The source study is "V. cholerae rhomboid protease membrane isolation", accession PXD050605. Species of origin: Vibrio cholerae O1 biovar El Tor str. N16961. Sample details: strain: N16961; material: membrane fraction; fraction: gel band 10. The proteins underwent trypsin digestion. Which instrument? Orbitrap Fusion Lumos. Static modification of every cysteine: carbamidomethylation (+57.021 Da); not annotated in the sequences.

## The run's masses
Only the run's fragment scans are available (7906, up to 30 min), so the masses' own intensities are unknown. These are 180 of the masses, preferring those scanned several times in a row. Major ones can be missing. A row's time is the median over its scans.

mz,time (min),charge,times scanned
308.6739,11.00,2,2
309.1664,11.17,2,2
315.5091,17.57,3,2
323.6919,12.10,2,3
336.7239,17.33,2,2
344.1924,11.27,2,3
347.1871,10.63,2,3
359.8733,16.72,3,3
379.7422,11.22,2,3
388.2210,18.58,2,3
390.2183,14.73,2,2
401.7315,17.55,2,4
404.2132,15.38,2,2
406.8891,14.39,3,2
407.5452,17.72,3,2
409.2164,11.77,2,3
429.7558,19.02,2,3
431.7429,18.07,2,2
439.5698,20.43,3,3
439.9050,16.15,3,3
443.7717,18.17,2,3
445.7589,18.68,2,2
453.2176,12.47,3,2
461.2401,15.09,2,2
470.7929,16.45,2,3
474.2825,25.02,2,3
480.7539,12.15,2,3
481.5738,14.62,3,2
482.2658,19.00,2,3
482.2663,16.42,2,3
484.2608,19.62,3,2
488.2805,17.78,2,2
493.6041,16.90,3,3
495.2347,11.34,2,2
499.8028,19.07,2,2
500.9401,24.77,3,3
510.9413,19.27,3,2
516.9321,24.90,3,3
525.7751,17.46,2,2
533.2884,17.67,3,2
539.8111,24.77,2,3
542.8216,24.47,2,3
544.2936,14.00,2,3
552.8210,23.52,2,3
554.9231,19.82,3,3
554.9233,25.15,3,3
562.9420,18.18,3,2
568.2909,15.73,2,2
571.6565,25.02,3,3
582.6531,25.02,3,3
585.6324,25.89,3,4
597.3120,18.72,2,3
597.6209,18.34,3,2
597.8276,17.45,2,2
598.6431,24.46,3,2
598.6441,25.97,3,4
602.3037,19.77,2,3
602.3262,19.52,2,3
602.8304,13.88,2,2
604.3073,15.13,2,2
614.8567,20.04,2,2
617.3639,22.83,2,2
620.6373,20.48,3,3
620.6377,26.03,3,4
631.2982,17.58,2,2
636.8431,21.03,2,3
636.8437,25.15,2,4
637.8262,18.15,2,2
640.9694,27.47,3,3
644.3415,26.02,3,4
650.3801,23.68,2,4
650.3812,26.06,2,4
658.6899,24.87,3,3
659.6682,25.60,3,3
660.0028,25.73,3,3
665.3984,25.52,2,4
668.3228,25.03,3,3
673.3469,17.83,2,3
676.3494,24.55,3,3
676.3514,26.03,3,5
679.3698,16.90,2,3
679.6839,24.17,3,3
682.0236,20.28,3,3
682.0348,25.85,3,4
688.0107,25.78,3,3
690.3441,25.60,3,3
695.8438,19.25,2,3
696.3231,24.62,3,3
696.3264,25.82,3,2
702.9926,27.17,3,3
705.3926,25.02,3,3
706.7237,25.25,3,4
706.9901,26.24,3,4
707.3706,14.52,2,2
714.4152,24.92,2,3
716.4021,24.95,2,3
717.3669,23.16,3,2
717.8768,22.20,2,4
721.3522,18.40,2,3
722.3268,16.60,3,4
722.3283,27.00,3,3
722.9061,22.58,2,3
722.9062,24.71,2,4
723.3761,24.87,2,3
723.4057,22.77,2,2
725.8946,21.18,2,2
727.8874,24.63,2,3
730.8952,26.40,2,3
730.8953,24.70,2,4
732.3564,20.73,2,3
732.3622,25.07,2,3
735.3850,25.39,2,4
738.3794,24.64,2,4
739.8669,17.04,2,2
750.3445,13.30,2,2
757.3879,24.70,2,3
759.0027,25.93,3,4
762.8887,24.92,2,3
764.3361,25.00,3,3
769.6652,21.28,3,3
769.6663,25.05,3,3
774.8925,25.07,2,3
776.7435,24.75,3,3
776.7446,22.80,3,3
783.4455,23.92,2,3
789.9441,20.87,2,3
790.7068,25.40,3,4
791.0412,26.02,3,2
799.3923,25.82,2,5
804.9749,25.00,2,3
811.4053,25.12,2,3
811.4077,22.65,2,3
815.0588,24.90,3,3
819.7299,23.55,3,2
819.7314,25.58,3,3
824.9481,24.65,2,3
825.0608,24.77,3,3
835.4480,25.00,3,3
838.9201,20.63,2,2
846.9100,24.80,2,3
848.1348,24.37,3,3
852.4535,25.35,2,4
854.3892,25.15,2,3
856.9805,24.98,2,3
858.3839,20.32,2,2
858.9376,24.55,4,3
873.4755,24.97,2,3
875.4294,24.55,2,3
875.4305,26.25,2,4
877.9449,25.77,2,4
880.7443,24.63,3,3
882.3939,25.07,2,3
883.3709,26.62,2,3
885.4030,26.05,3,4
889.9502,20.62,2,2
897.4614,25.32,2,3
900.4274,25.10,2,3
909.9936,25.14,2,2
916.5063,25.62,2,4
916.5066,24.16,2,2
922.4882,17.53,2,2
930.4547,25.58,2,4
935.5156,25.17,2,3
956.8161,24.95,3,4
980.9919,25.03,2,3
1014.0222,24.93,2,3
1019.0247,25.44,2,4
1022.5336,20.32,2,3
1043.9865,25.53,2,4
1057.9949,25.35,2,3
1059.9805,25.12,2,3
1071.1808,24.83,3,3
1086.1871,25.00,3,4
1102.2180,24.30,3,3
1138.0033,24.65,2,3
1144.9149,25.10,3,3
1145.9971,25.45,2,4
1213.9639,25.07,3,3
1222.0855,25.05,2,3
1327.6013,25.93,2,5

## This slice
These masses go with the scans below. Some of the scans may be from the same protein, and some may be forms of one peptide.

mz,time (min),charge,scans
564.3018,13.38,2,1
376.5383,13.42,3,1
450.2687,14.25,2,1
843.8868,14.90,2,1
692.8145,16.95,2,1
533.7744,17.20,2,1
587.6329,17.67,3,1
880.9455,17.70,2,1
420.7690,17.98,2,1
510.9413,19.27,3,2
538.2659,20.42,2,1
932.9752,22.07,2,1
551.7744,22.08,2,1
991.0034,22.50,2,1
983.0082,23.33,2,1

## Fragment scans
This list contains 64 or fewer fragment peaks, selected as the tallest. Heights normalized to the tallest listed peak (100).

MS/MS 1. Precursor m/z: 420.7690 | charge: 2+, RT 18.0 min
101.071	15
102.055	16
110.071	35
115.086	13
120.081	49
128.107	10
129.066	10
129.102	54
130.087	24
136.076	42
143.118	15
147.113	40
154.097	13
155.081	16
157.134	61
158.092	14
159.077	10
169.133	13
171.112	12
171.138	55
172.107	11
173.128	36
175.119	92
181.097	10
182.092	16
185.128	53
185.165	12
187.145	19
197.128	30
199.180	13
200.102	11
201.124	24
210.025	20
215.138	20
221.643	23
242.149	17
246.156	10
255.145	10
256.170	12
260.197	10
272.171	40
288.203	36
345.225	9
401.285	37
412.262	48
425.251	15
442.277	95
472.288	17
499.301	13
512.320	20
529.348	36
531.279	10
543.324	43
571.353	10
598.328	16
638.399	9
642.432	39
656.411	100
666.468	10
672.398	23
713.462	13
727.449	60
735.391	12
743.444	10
Candidate sequences: {"LALTPGIR": "confident, 99%"}
From: Sulfate transporter CysZ (cysZ, Q9KTD3)
Fragment annotation:
175.119 → y1
288.203 → y2
345.225 → y3
442.277 → y4
221.643 → y4++
543.324 → y5
656.411 → y6
727.449 → y7
185.128 → b2
158.092 → y1-NH3
425.251 → y4-NH3
638.399 → y6-H2O
157.134 → a2
143.118 → GI-CO internal
155.081 → PG internal
171.112 → GI internal
187.145 → LT-CO internal
197.128 → LT-H2O internal
215.138 → LT internal

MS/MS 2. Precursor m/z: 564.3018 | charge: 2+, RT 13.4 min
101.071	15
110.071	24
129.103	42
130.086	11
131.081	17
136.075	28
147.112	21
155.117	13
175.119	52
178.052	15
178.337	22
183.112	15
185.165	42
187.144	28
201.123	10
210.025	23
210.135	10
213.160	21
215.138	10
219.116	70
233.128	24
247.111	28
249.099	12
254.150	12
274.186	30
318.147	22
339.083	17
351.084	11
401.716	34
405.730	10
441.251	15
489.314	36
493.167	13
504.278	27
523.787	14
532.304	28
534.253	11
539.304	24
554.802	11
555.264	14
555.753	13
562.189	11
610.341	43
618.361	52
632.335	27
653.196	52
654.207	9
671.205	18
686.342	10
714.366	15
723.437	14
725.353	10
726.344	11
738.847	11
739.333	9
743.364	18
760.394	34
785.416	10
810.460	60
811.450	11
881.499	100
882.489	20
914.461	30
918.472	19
Candidate sequences: {"M[+15.9949]VASLAHQVR": "confident, 99%"}
From: histidine kinase (VC_2136, H9L4P6)
Fragment annotation:
175.119 → y1
274.186 → y2
539.304 → y4
610.341 → y5
723.437 → y6
810.460 → y7
405.730 → y7++
881.499 → y8
441.251 → y8++
247.111 → b2
318.147 → b3
183.112 → b2-CH4SO
254.150 → b3-CH4SO
219.116 → a2
532.304 → parent-CH4SO++
101.071 → imm(Q)
110.071 → imm(H)

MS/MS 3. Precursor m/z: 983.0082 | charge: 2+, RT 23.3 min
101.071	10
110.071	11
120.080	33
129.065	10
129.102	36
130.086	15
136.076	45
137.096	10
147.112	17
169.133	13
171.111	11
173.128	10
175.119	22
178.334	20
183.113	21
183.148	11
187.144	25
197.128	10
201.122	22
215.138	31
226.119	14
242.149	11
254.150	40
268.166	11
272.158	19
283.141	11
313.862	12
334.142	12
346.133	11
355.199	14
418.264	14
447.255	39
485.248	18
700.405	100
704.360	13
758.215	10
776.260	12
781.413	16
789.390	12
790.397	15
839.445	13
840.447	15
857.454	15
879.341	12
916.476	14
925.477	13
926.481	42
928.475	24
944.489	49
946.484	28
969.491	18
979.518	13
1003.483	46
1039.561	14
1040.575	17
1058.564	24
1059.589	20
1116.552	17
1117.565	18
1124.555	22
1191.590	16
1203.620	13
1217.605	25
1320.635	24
Candidate sequences: {"ISALTDFTLGMDPNATGLK": "confident, 99%"}
From: Lipopolysaccharide/O-antigen transport protein (VC_0247, Q9KVA2)
Fragment annotation:
147.112 → y1
418.264 → y4
700.405 → y7
946.484 → y9
1003.483 → y10
1116.552 → y11
1217.605 → y12
201.122 → b2
272.158 → b3
129.102 → y1-H2O
130.086 → y1-NH3
183.113 → b2-H2O
254.150 → b3-H2O
173.128 → a2
283.141 → PNA internal
120.080 → imm(F)

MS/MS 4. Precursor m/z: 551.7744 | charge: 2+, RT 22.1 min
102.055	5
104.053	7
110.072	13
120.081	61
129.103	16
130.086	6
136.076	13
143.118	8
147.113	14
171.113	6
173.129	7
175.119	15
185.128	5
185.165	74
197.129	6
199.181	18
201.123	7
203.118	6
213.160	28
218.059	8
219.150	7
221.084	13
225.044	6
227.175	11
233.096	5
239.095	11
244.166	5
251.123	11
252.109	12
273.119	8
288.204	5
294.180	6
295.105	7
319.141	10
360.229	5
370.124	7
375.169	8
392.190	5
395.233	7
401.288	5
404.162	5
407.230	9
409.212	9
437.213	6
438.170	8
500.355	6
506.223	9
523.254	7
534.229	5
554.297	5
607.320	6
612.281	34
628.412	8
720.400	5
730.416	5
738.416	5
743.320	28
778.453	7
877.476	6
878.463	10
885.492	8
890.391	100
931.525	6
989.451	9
Candidate sequences: {"LVFMGCTFK": "confident, 99%"}
From: Lipopolysaccharide/O-antigen transport protein (VC_0247, Q9KVA2)
Fragment annotation:
147.113 → y1
294.180 → y2
395.233 → y3
612.281 → y5
743.320 → y6
890.391 → y7
989.451 → y8
213.160 → b2
360.229 → b3
129.103 → y1-H2O
130.086 → y1-NH3
185.165 → a2
218.059 → GC internal
104.053 → imm(M)
120.081 → imm(F)

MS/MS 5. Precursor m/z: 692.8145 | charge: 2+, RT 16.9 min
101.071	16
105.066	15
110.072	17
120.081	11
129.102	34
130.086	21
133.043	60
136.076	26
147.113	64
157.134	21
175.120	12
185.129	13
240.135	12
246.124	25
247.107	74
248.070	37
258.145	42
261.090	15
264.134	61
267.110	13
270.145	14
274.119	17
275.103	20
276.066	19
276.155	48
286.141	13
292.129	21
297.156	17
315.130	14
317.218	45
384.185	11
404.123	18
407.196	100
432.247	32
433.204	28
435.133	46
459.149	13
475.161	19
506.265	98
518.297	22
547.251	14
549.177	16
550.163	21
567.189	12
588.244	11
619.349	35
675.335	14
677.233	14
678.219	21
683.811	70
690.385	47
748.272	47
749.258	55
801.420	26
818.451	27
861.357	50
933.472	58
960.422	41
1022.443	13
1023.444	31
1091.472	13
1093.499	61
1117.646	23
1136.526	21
Candidate sequences: {"QYCDQAIVMEK": "confident, 99%"}
From: Lipopolysaccharide/O-antigen transport protein (VC_0247, Q9KVA2)
Fragment annotation:
147.113 → y1
276.155 → y2
407.196 → y3
506.265 → y4
619.349 → y5
690.385 → y6
818.451 → y7
933.472 → y8
1093.499 → y9
547.251 → y9++
292.129 → b2
567.189 → b4
129.102 → y1-H2O
130.086 → y1-NH3
258.145 → y2-H2O
801.420 → y7-NH3
274.119 → b2-H2O
275.103 → b2-NH3
435.133 → b3-NH3
549.177 → b4-H2O
550.163 → b4-NH3
677.233 → b5-H2O
678.219 → b5-NH3
748.272 → b6-H2O
749.258 → b6-NH3
861.357 → b7-H2O
960.422 → b8-H2O
1091.472 → b9-H2O
101.071 → a1
264.134 → a2
683.811 → parent-H2O++
157.134 → AI-CO internal
185.129 → AI internal
248.070 → CD-CO internal
261.090 → ME internal
276.066 → CD internal
315.130 → DQA internal
404.123 → CDQ internal
475.161 → CDQA internal
133.043 → imm(C(cam))
136.076 → imm(Y)

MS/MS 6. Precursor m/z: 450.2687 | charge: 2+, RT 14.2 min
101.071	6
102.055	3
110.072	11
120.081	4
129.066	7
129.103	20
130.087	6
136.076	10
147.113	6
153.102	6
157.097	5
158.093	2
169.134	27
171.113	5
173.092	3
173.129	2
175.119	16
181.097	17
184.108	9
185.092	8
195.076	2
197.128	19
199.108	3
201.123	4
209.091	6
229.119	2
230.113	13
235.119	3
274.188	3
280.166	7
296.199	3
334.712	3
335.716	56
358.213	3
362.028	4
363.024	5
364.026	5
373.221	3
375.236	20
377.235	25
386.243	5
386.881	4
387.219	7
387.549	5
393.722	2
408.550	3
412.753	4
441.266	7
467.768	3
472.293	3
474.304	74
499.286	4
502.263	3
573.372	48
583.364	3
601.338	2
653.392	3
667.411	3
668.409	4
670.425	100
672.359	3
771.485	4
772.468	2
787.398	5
Candidate sequences: {"GATPVVTVR": "confident, 99%"}
From: Type II secretion system protein I (epsI, P45775)
Fragment annotation:
175.119 → y1
274.188 → y2
375.236 → y3
474.304 → y4
573.372 → y5
670.425 → y6
335.716 → y6++
386.243 → y7++
129.066 → b2
230.113 → b3
158.093 → y1-NH3
358.213 → y3-NH3
377.235 → y7-H2O++
412.753 → y8-H2O++
101.071 → a2
441.266 → parent-H2O++
169.134 → PV-CO internal
171.113 → TP-CO internal
173.092 → AT internal
173.129 → VT-CO internal
181.097 → TP-H2O internal
197.128 → PV internal
199.108 → TP internal
201.123 → VT internal
296.199 → PVV internal

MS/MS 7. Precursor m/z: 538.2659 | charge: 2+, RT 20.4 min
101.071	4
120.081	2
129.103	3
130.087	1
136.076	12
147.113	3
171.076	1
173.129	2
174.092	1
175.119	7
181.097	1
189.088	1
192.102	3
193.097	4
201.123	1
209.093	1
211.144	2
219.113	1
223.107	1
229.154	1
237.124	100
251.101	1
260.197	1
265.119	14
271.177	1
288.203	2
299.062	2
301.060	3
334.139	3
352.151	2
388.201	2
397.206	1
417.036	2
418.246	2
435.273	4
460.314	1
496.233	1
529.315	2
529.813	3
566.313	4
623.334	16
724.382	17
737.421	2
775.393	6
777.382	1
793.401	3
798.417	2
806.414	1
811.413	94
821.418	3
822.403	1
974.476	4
Candidate sequences: {"TYSTGMFLR": "confident, 99%"}
From: Lipopolysaccharide/O-antigen transport protein (VC_0247, Q9KVA2)
Fragment annotation:
175.119 → y1
288.203 → y2
435.273 → y3
566.313 → y4
623.334 → y5
724.382 → y6
811.413 → y7
974.476 → y8
265.119 → b2
352.151 → b3
271.177 → y2-NH3
418.246 → y3-NH3
793.401 → y7-H2O
397.206 → y7-H2O++
334.139 → b3-H2O
237.124 → a2
171.076 → ST-H2O internal
189.088 → ST internal
223.107 → YS-CO internal
251.101 → YS internal
120.081 → imm(F)
136.076 → imm(Y)

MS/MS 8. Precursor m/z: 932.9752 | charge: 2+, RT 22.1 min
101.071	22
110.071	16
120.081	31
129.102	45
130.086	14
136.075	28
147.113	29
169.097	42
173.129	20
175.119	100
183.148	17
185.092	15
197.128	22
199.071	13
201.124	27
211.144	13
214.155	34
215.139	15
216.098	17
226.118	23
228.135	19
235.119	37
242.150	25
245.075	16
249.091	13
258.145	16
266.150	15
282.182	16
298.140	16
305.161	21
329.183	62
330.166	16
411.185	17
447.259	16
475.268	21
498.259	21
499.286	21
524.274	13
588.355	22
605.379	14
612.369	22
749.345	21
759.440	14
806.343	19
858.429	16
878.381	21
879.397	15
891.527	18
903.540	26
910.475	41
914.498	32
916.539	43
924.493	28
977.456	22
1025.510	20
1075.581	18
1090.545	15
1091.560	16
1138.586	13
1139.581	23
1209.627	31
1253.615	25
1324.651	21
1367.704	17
Candidate sequences: {"QLADLDALDHENLLER": "fairly confident, 90%"}
From: Acetyl-coenzyme A carboxylase carboxyl transferase subunit alpha (accA, Q9KPW8)
Fragment annotation:
175.119 → y1
910.475 → y7
1025.510 → y8
1138.586 → y9
1209.627 → y10
1324.651 → y11
242.150 → b2
411.185 → b4-NH3
524.274 → b5-NH3
101.071 → a1
214.155 → a2
110.071 → imm(H)

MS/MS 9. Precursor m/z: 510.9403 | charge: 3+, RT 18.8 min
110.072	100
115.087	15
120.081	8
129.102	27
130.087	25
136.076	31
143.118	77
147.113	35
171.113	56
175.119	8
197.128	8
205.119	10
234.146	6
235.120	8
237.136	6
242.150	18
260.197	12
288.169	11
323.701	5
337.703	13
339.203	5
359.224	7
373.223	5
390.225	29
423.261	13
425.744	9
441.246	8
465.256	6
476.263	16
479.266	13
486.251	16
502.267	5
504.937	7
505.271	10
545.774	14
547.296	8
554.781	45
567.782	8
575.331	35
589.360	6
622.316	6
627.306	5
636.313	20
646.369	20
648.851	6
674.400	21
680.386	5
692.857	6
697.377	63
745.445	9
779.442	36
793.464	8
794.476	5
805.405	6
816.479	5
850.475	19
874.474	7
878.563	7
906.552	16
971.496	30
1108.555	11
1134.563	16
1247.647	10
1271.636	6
Candidate sequences: {"HPQRPYTLDYLK": "fairly confident, 90%"}
From: Acetyl-coenzyme A carboxylase carboxyl transferase subunit alpha (accA, Q9KPW8)
Fragment annotation:
147.113 → y1
260.197 → y2
423.261 → y3
648.851 → y10++
697.377 → y11++
465.256 → y11+++
235.120 → b2
1108.555 → b9
554.781 → b9++
636.313 → b10++
692.857 → b11++
129.102 → y1-H2O
130.087 → y1-NH3
545.774 → b9-H2O++
627.306 → b10-H2O++
504.937 → parent-H2O+++
505.271 → parent-NH3+++
110.072 → imm(H)
136.076 → imm(Y)

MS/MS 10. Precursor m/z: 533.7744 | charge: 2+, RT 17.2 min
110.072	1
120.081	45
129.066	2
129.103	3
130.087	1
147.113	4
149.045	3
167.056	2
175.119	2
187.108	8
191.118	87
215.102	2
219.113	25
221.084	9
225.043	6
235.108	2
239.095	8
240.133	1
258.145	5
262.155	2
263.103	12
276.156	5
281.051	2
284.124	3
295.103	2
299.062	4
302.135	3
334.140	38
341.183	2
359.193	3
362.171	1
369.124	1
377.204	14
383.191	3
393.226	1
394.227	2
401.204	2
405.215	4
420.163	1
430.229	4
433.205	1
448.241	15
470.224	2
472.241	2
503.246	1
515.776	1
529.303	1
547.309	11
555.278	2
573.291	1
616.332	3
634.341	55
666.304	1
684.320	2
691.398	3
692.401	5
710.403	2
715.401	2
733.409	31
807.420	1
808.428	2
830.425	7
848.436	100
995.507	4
Candidate sequences: {"AFDVSVATEK": "confident, 99%"}
From: Type II secretion system protein I (epsI, P45775)
Fragment annotation:
147.113 → y1
276.156 → y2
377.204 → y3
448.241 → y4
547.309 → y5
634.341 → y6
733.409 → y7
848.436 → y8
995.507 → y9
219.113 → b2
334.140 → b3
433.205 → b4
129.103 → y1-H2O
130.087 → y1-NH3
258.145 → y2-H2O
359.193 → y3-H2O
430.229 → y4-H2O
529.303 → y5-H2O
616.332 → y6-H2O
715.401 → y7-H2O
830.425 → y8-H2O
191.118 → a2
405.215 → a4
187.108 → VS internal
215.102 → DV internal
235.108 → FD-CO internal
263.103 → FD internal
284.124 → DVS-H2O internal
302.135 → DVS internal
362.171 → FDV internal
401.204 → DVSV internal
120.081 → imm(F)

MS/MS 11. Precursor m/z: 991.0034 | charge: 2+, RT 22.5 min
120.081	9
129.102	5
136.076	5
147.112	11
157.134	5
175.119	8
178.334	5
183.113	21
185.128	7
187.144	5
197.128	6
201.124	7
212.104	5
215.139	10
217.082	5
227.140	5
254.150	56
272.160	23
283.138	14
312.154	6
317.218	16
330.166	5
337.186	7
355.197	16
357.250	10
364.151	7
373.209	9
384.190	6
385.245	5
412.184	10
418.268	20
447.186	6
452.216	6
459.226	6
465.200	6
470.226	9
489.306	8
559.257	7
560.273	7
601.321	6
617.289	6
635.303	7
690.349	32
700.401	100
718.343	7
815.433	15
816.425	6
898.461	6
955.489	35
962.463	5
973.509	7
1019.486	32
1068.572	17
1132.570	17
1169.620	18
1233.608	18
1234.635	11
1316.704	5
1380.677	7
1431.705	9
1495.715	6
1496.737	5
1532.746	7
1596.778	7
Against scan 3, the neutral mass is about 15.99 Da heavier. Shared peaks include that scan's b2, b3, y1, y4 and y7. Moved by the same mass: that scan's y9 to 962.463, y10 to 1019.486, y12 to 1233.608.
Candidate sequences: {"ISALTDFTLGM[+15.9949]DPNATGLK": "confident, 99%"}
From: Lipopolysaccharide/O-antigen transport protein (VC_0247, Q9KVA2)
Fragment annotation:
147.112 → y1
317.218 → y3
418.268 → y4
489.306 → y5
700.401 → y7
815.433 → y8
962.463 → y9
1019.486 → y10
1132.570 → y11
1233.608 → y12
1380.677 → y13
1495.715 → y14
1596.778 → y15
201.124 → b2
272.160 → b3
385.245 → b4
601.321 → b6
129.102 → y1-H2O
898.461 → y9-CH4SO
955.489 → y10-CH4SO
1068.572 → y11-CH4SO
1169.620 → y12-CH4SO
183.113 → b2-H2O
254.150 → b3-H2O
357.250 → a4
157.134 → AL-CO internal
185.128 → AL internal
187.144 → LT-CO internal
197.128 → LT-H2O internal
212.104 → PN internal
215.139 → LT internal
217.082 → TD internal
283.138 → PNA internal
312.154 → LTD-H2O internal
330.166 → LTD internal
364.151 → TDF internal
373.209 → SALT internal
384.190 → PNAT internal
465.200 → TDFT internal
120.081 → imm(F)

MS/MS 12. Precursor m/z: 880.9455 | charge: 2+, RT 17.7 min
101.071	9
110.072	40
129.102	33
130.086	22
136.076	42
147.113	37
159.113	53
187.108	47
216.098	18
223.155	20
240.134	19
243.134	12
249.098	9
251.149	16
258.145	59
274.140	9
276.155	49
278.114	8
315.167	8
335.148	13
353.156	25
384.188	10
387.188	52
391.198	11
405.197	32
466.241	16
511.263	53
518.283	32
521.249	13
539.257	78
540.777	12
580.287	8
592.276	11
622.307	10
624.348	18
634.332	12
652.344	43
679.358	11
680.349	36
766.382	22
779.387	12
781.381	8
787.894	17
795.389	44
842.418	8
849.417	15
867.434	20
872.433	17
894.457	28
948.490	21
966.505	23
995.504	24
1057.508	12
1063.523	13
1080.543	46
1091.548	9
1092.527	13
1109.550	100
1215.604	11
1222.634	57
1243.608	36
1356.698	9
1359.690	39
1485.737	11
Candidate sequences: {"SVSQHINTVNYLEEK": "confident, 99%"}
From: Type II secretion system protein I (epsI, P45775)
Fragment annotation:
147.113 → y1
276.155 → y2
405.197 → y3
518.283 → y4
795.389 → y6
894.457 → y7
995.504 → y8
1109.550 → y9
1222.634 → y10
1359.690 → y11
680.349 → y11++
787.894 → y13++
187.108 → b2
274.140 → b3
539.257 → b5
652.344 → b6
766.382 → b7
867.434 → b8
966.505 → b9
1080.543 → b10
540.777 → b10++
1243.608 → b11
622.307 → b11++
1356.698 → b12
1485.737 → b13
129.102 → y1-H2O
130.086 → y1-NH3
258.145 → y2-H2O
387.188 → y3-H2O
1092.527 → y9-NH3
779.387 → y13-NH3++
384.188 → b4-H2O
521.249 → b5-H2O
634.332 → b6-H2O
849.417 → b8-H2O
948.490 → b9-H2O
1063.523 → b10-NH3
159.113 → a2
511.263 → a5
624.348 → a6
872.433 → parent-NH3++
216.098 → SQ internal
223.155 → HI-CO internal
243.134 → LE internal
251.149 → HI internal
278.114 → NY internal
315.167 → VSQ internal
335.148 → SQH-H2O internal
353.156 → SQH internal
391.198 → NYL internal
466.241 → SQHI internal
101.071 → imm(Q)
110.072 → imm(H)
136.076 → imm(Y)

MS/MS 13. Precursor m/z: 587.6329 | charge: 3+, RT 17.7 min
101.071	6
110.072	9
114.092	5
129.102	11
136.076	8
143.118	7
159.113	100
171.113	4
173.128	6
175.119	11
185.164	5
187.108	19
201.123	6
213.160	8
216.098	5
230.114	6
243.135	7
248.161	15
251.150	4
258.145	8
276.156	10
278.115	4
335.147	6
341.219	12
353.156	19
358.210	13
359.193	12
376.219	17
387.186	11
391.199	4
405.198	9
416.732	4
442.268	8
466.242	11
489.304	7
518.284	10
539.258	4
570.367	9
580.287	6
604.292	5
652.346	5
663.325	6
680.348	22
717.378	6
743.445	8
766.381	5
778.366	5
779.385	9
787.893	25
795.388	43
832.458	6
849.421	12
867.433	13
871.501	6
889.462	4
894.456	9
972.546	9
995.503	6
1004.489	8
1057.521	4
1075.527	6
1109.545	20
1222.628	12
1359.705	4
Same neutral mass as scan 12, at another charge and at about the same time. Shared peaks include that scan's y6, y7, y8, y9, y10, y11, y11++ and y13++.
Candidate sequences: {"SVSQHINTVNYLEEK": "confident, 99%"}
From: Type II secretion system protein I (epsI, P45775)
Fragment annotation:
276.156 → y2
405.198 → y3
518.284 → y4
795.388 → y6
894.456 → y7
995.503 → y8
1109.545 → y9
1222.628 → y10
1359.705 → y11
680.348 → y11++
787.893 → y13++
187.108 → b2
539.258 → b5
652.346 → b6
766.381 → b7
867.433 → b8
129.102 → y1-H2O
258.145 → y2-H2O
387.186 → y3-H2O
778.366 → y6-NH3
779.385 → y13-NH3++
849.421 → b8-H2O
159.113 → a2
173.128 → TV-CO internal
201.123 → TV internal
216.098 → SQ internal
243.135 → LE internal
251.150 → HI internal
278.115 → NY internal
335.147 → SQH-H2O internal
353.156 → SQH internal
391.199 → NYL internal
466.242 → SQHI internal
101.071 → imm(Q)
110.072 → imm(H)
136.076 → imm(Y)

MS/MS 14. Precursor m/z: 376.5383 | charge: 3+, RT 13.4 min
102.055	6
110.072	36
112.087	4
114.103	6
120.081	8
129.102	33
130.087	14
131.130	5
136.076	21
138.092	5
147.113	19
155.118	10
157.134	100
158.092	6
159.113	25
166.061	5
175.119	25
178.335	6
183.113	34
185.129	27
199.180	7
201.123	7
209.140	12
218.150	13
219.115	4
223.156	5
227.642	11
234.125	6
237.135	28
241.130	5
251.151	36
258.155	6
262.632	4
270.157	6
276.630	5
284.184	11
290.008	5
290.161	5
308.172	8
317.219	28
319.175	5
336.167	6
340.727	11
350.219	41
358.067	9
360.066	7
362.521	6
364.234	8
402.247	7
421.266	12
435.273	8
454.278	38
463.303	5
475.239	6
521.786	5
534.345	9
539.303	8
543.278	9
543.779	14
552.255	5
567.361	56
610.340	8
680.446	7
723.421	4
The same neutral mass as scan 2, in a different charge state and at about the same time. The peaks in common include scan 2's y1, y4, y5 and y6.
Candidate sequences: {"M[+15.9949]VASLAHQVR": "leaning, 80%"}
From: histidine kinase (VC_2136, H9L4P6), if the peptide is right
Fragment annotation:
175.119 → y1
402.247 → y3
539.303 → y4
270.157 → y4++
610.340 → y5
723.421 → y6
158.092 → y1-NH3
183.113 → b2-CH4SO
219.115 → a2
110.072 → imm(H)
112.087 → imm(R-NH3)
Another precursor seems to contribute: ALLHVAK [z=2] - y1 147.113, b2 185.129, y2 218.150, y3 317.219, b4 435.273, y4 454.278, y5 567.361, y6 680.446

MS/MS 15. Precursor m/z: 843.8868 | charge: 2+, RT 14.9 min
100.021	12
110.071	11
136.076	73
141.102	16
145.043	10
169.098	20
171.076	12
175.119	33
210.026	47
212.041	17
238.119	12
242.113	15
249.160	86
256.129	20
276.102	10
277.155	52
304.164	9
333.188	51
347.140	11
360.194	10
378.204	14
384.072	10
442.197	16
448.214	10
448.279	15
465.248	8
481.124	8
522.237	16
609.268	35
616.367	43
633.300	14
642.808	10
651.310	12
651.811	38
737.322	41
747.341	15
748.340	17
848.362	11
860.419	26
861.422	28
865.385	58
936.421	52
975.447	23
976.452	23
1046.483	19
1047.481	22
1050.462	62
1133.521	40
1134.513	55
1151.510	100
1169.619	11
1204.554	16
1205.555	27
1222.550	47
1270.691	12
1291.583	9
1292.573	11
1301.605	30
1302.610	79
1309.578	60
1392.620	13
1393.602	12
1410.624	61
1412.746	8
Candidate sequences: {"YLTSATNAQQSSMER": "fairly confident, 90%"}
From: Flagellin C (flaC, P0C6C5)
Fragment annotation:
175.119 → y1
304.164 → y2
522.237 → y4
609.268 → y5
737.322 → y6
865.385 → y7
936.421 → y8
1050.462 → y9
1151.510 → y10
1222.550 → y11
1309.578 → y12
1410.624 → y13
277.155 → b2
378.204 → b3
848.362 → y7-NH3
1204.554 → y11-H2O
1291.583 → y12-H2O
1392.620 → y13-H2O
1393.602 → y13-NH3
360.194 → b3-H2O
249.160 → a2
136.076 → imm(Y)

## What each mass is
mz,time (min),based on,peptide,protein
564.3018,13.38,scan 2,M[+15.9949]VASLAHQVR,histidine kinase (H9L4P6)
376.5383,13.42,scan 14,M[+15.9949]VASLAHQVR (uncertain),"histidine kinase (H9L4P6), if the peptide is right"
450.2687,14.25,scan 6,GATPVVTVR,epsI
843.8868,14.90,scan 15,YLTSATNAQQSSMER,flaC
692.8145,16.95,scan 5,QYCDQAIVMEK,Lipopolysaccharide/O-antigen transport protein (Q9KVA2)
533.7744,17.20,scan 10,AFDVSVATEK,epsI
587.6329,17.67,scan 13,SVSQHINTVNYLEEK,epsI
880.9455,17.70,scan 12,SVSQHINTVNYLEEK,epsI
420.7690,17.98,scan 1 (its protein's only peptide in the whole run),LALTPGIR,cysZ (rests on one peptide)
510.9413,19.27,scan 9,HPQRPYTLDYLK,accA
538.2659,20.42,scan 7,TYSTGMFLR,Lipopolysaccharide/O-antigen transport protein (Q9KVA2)
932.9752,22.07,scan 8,QLADLDALDHENLLER,accA
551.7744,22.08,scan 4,LVFMGCTFK,Lipopolysaccharide/O-antigen transport protein (Q9KVA2)
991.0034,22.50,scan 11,ISALTDFTLGM[+15.9949]DPNATGLK,Lipopolysaccharide/O-antigen transport protein (Q9KVA2)
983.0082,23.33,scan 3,ISALTDFTLGMDPNATGLK,Lipopolysaccharide/O-antigen transport protein (Q9KVA2)

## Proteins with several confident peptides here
- Scans 3, 4, 5, 7 and 11: 4 peptides of Lipopolysaccharide/O-antigen transport protein (VC_0247, Q9KVA2). These scans cover residues 117-135, 141-149, 174-182 and 239-249 of its 271 residues.
- Scans 6, 10, 12 and 13: 3 peptides of Type II secretion system protein I (epsI, P45775). These scans cover residues 29-43 and 94-112 of its 117 residues.
- Scans 8 and 9: 2 peptides of Acetyl-coenzyme A carboxylase carboxyl transferase subunit alpha (accA, Q9KPW8). These scans cover residues 69-80 and 293-308 of its 319 residues.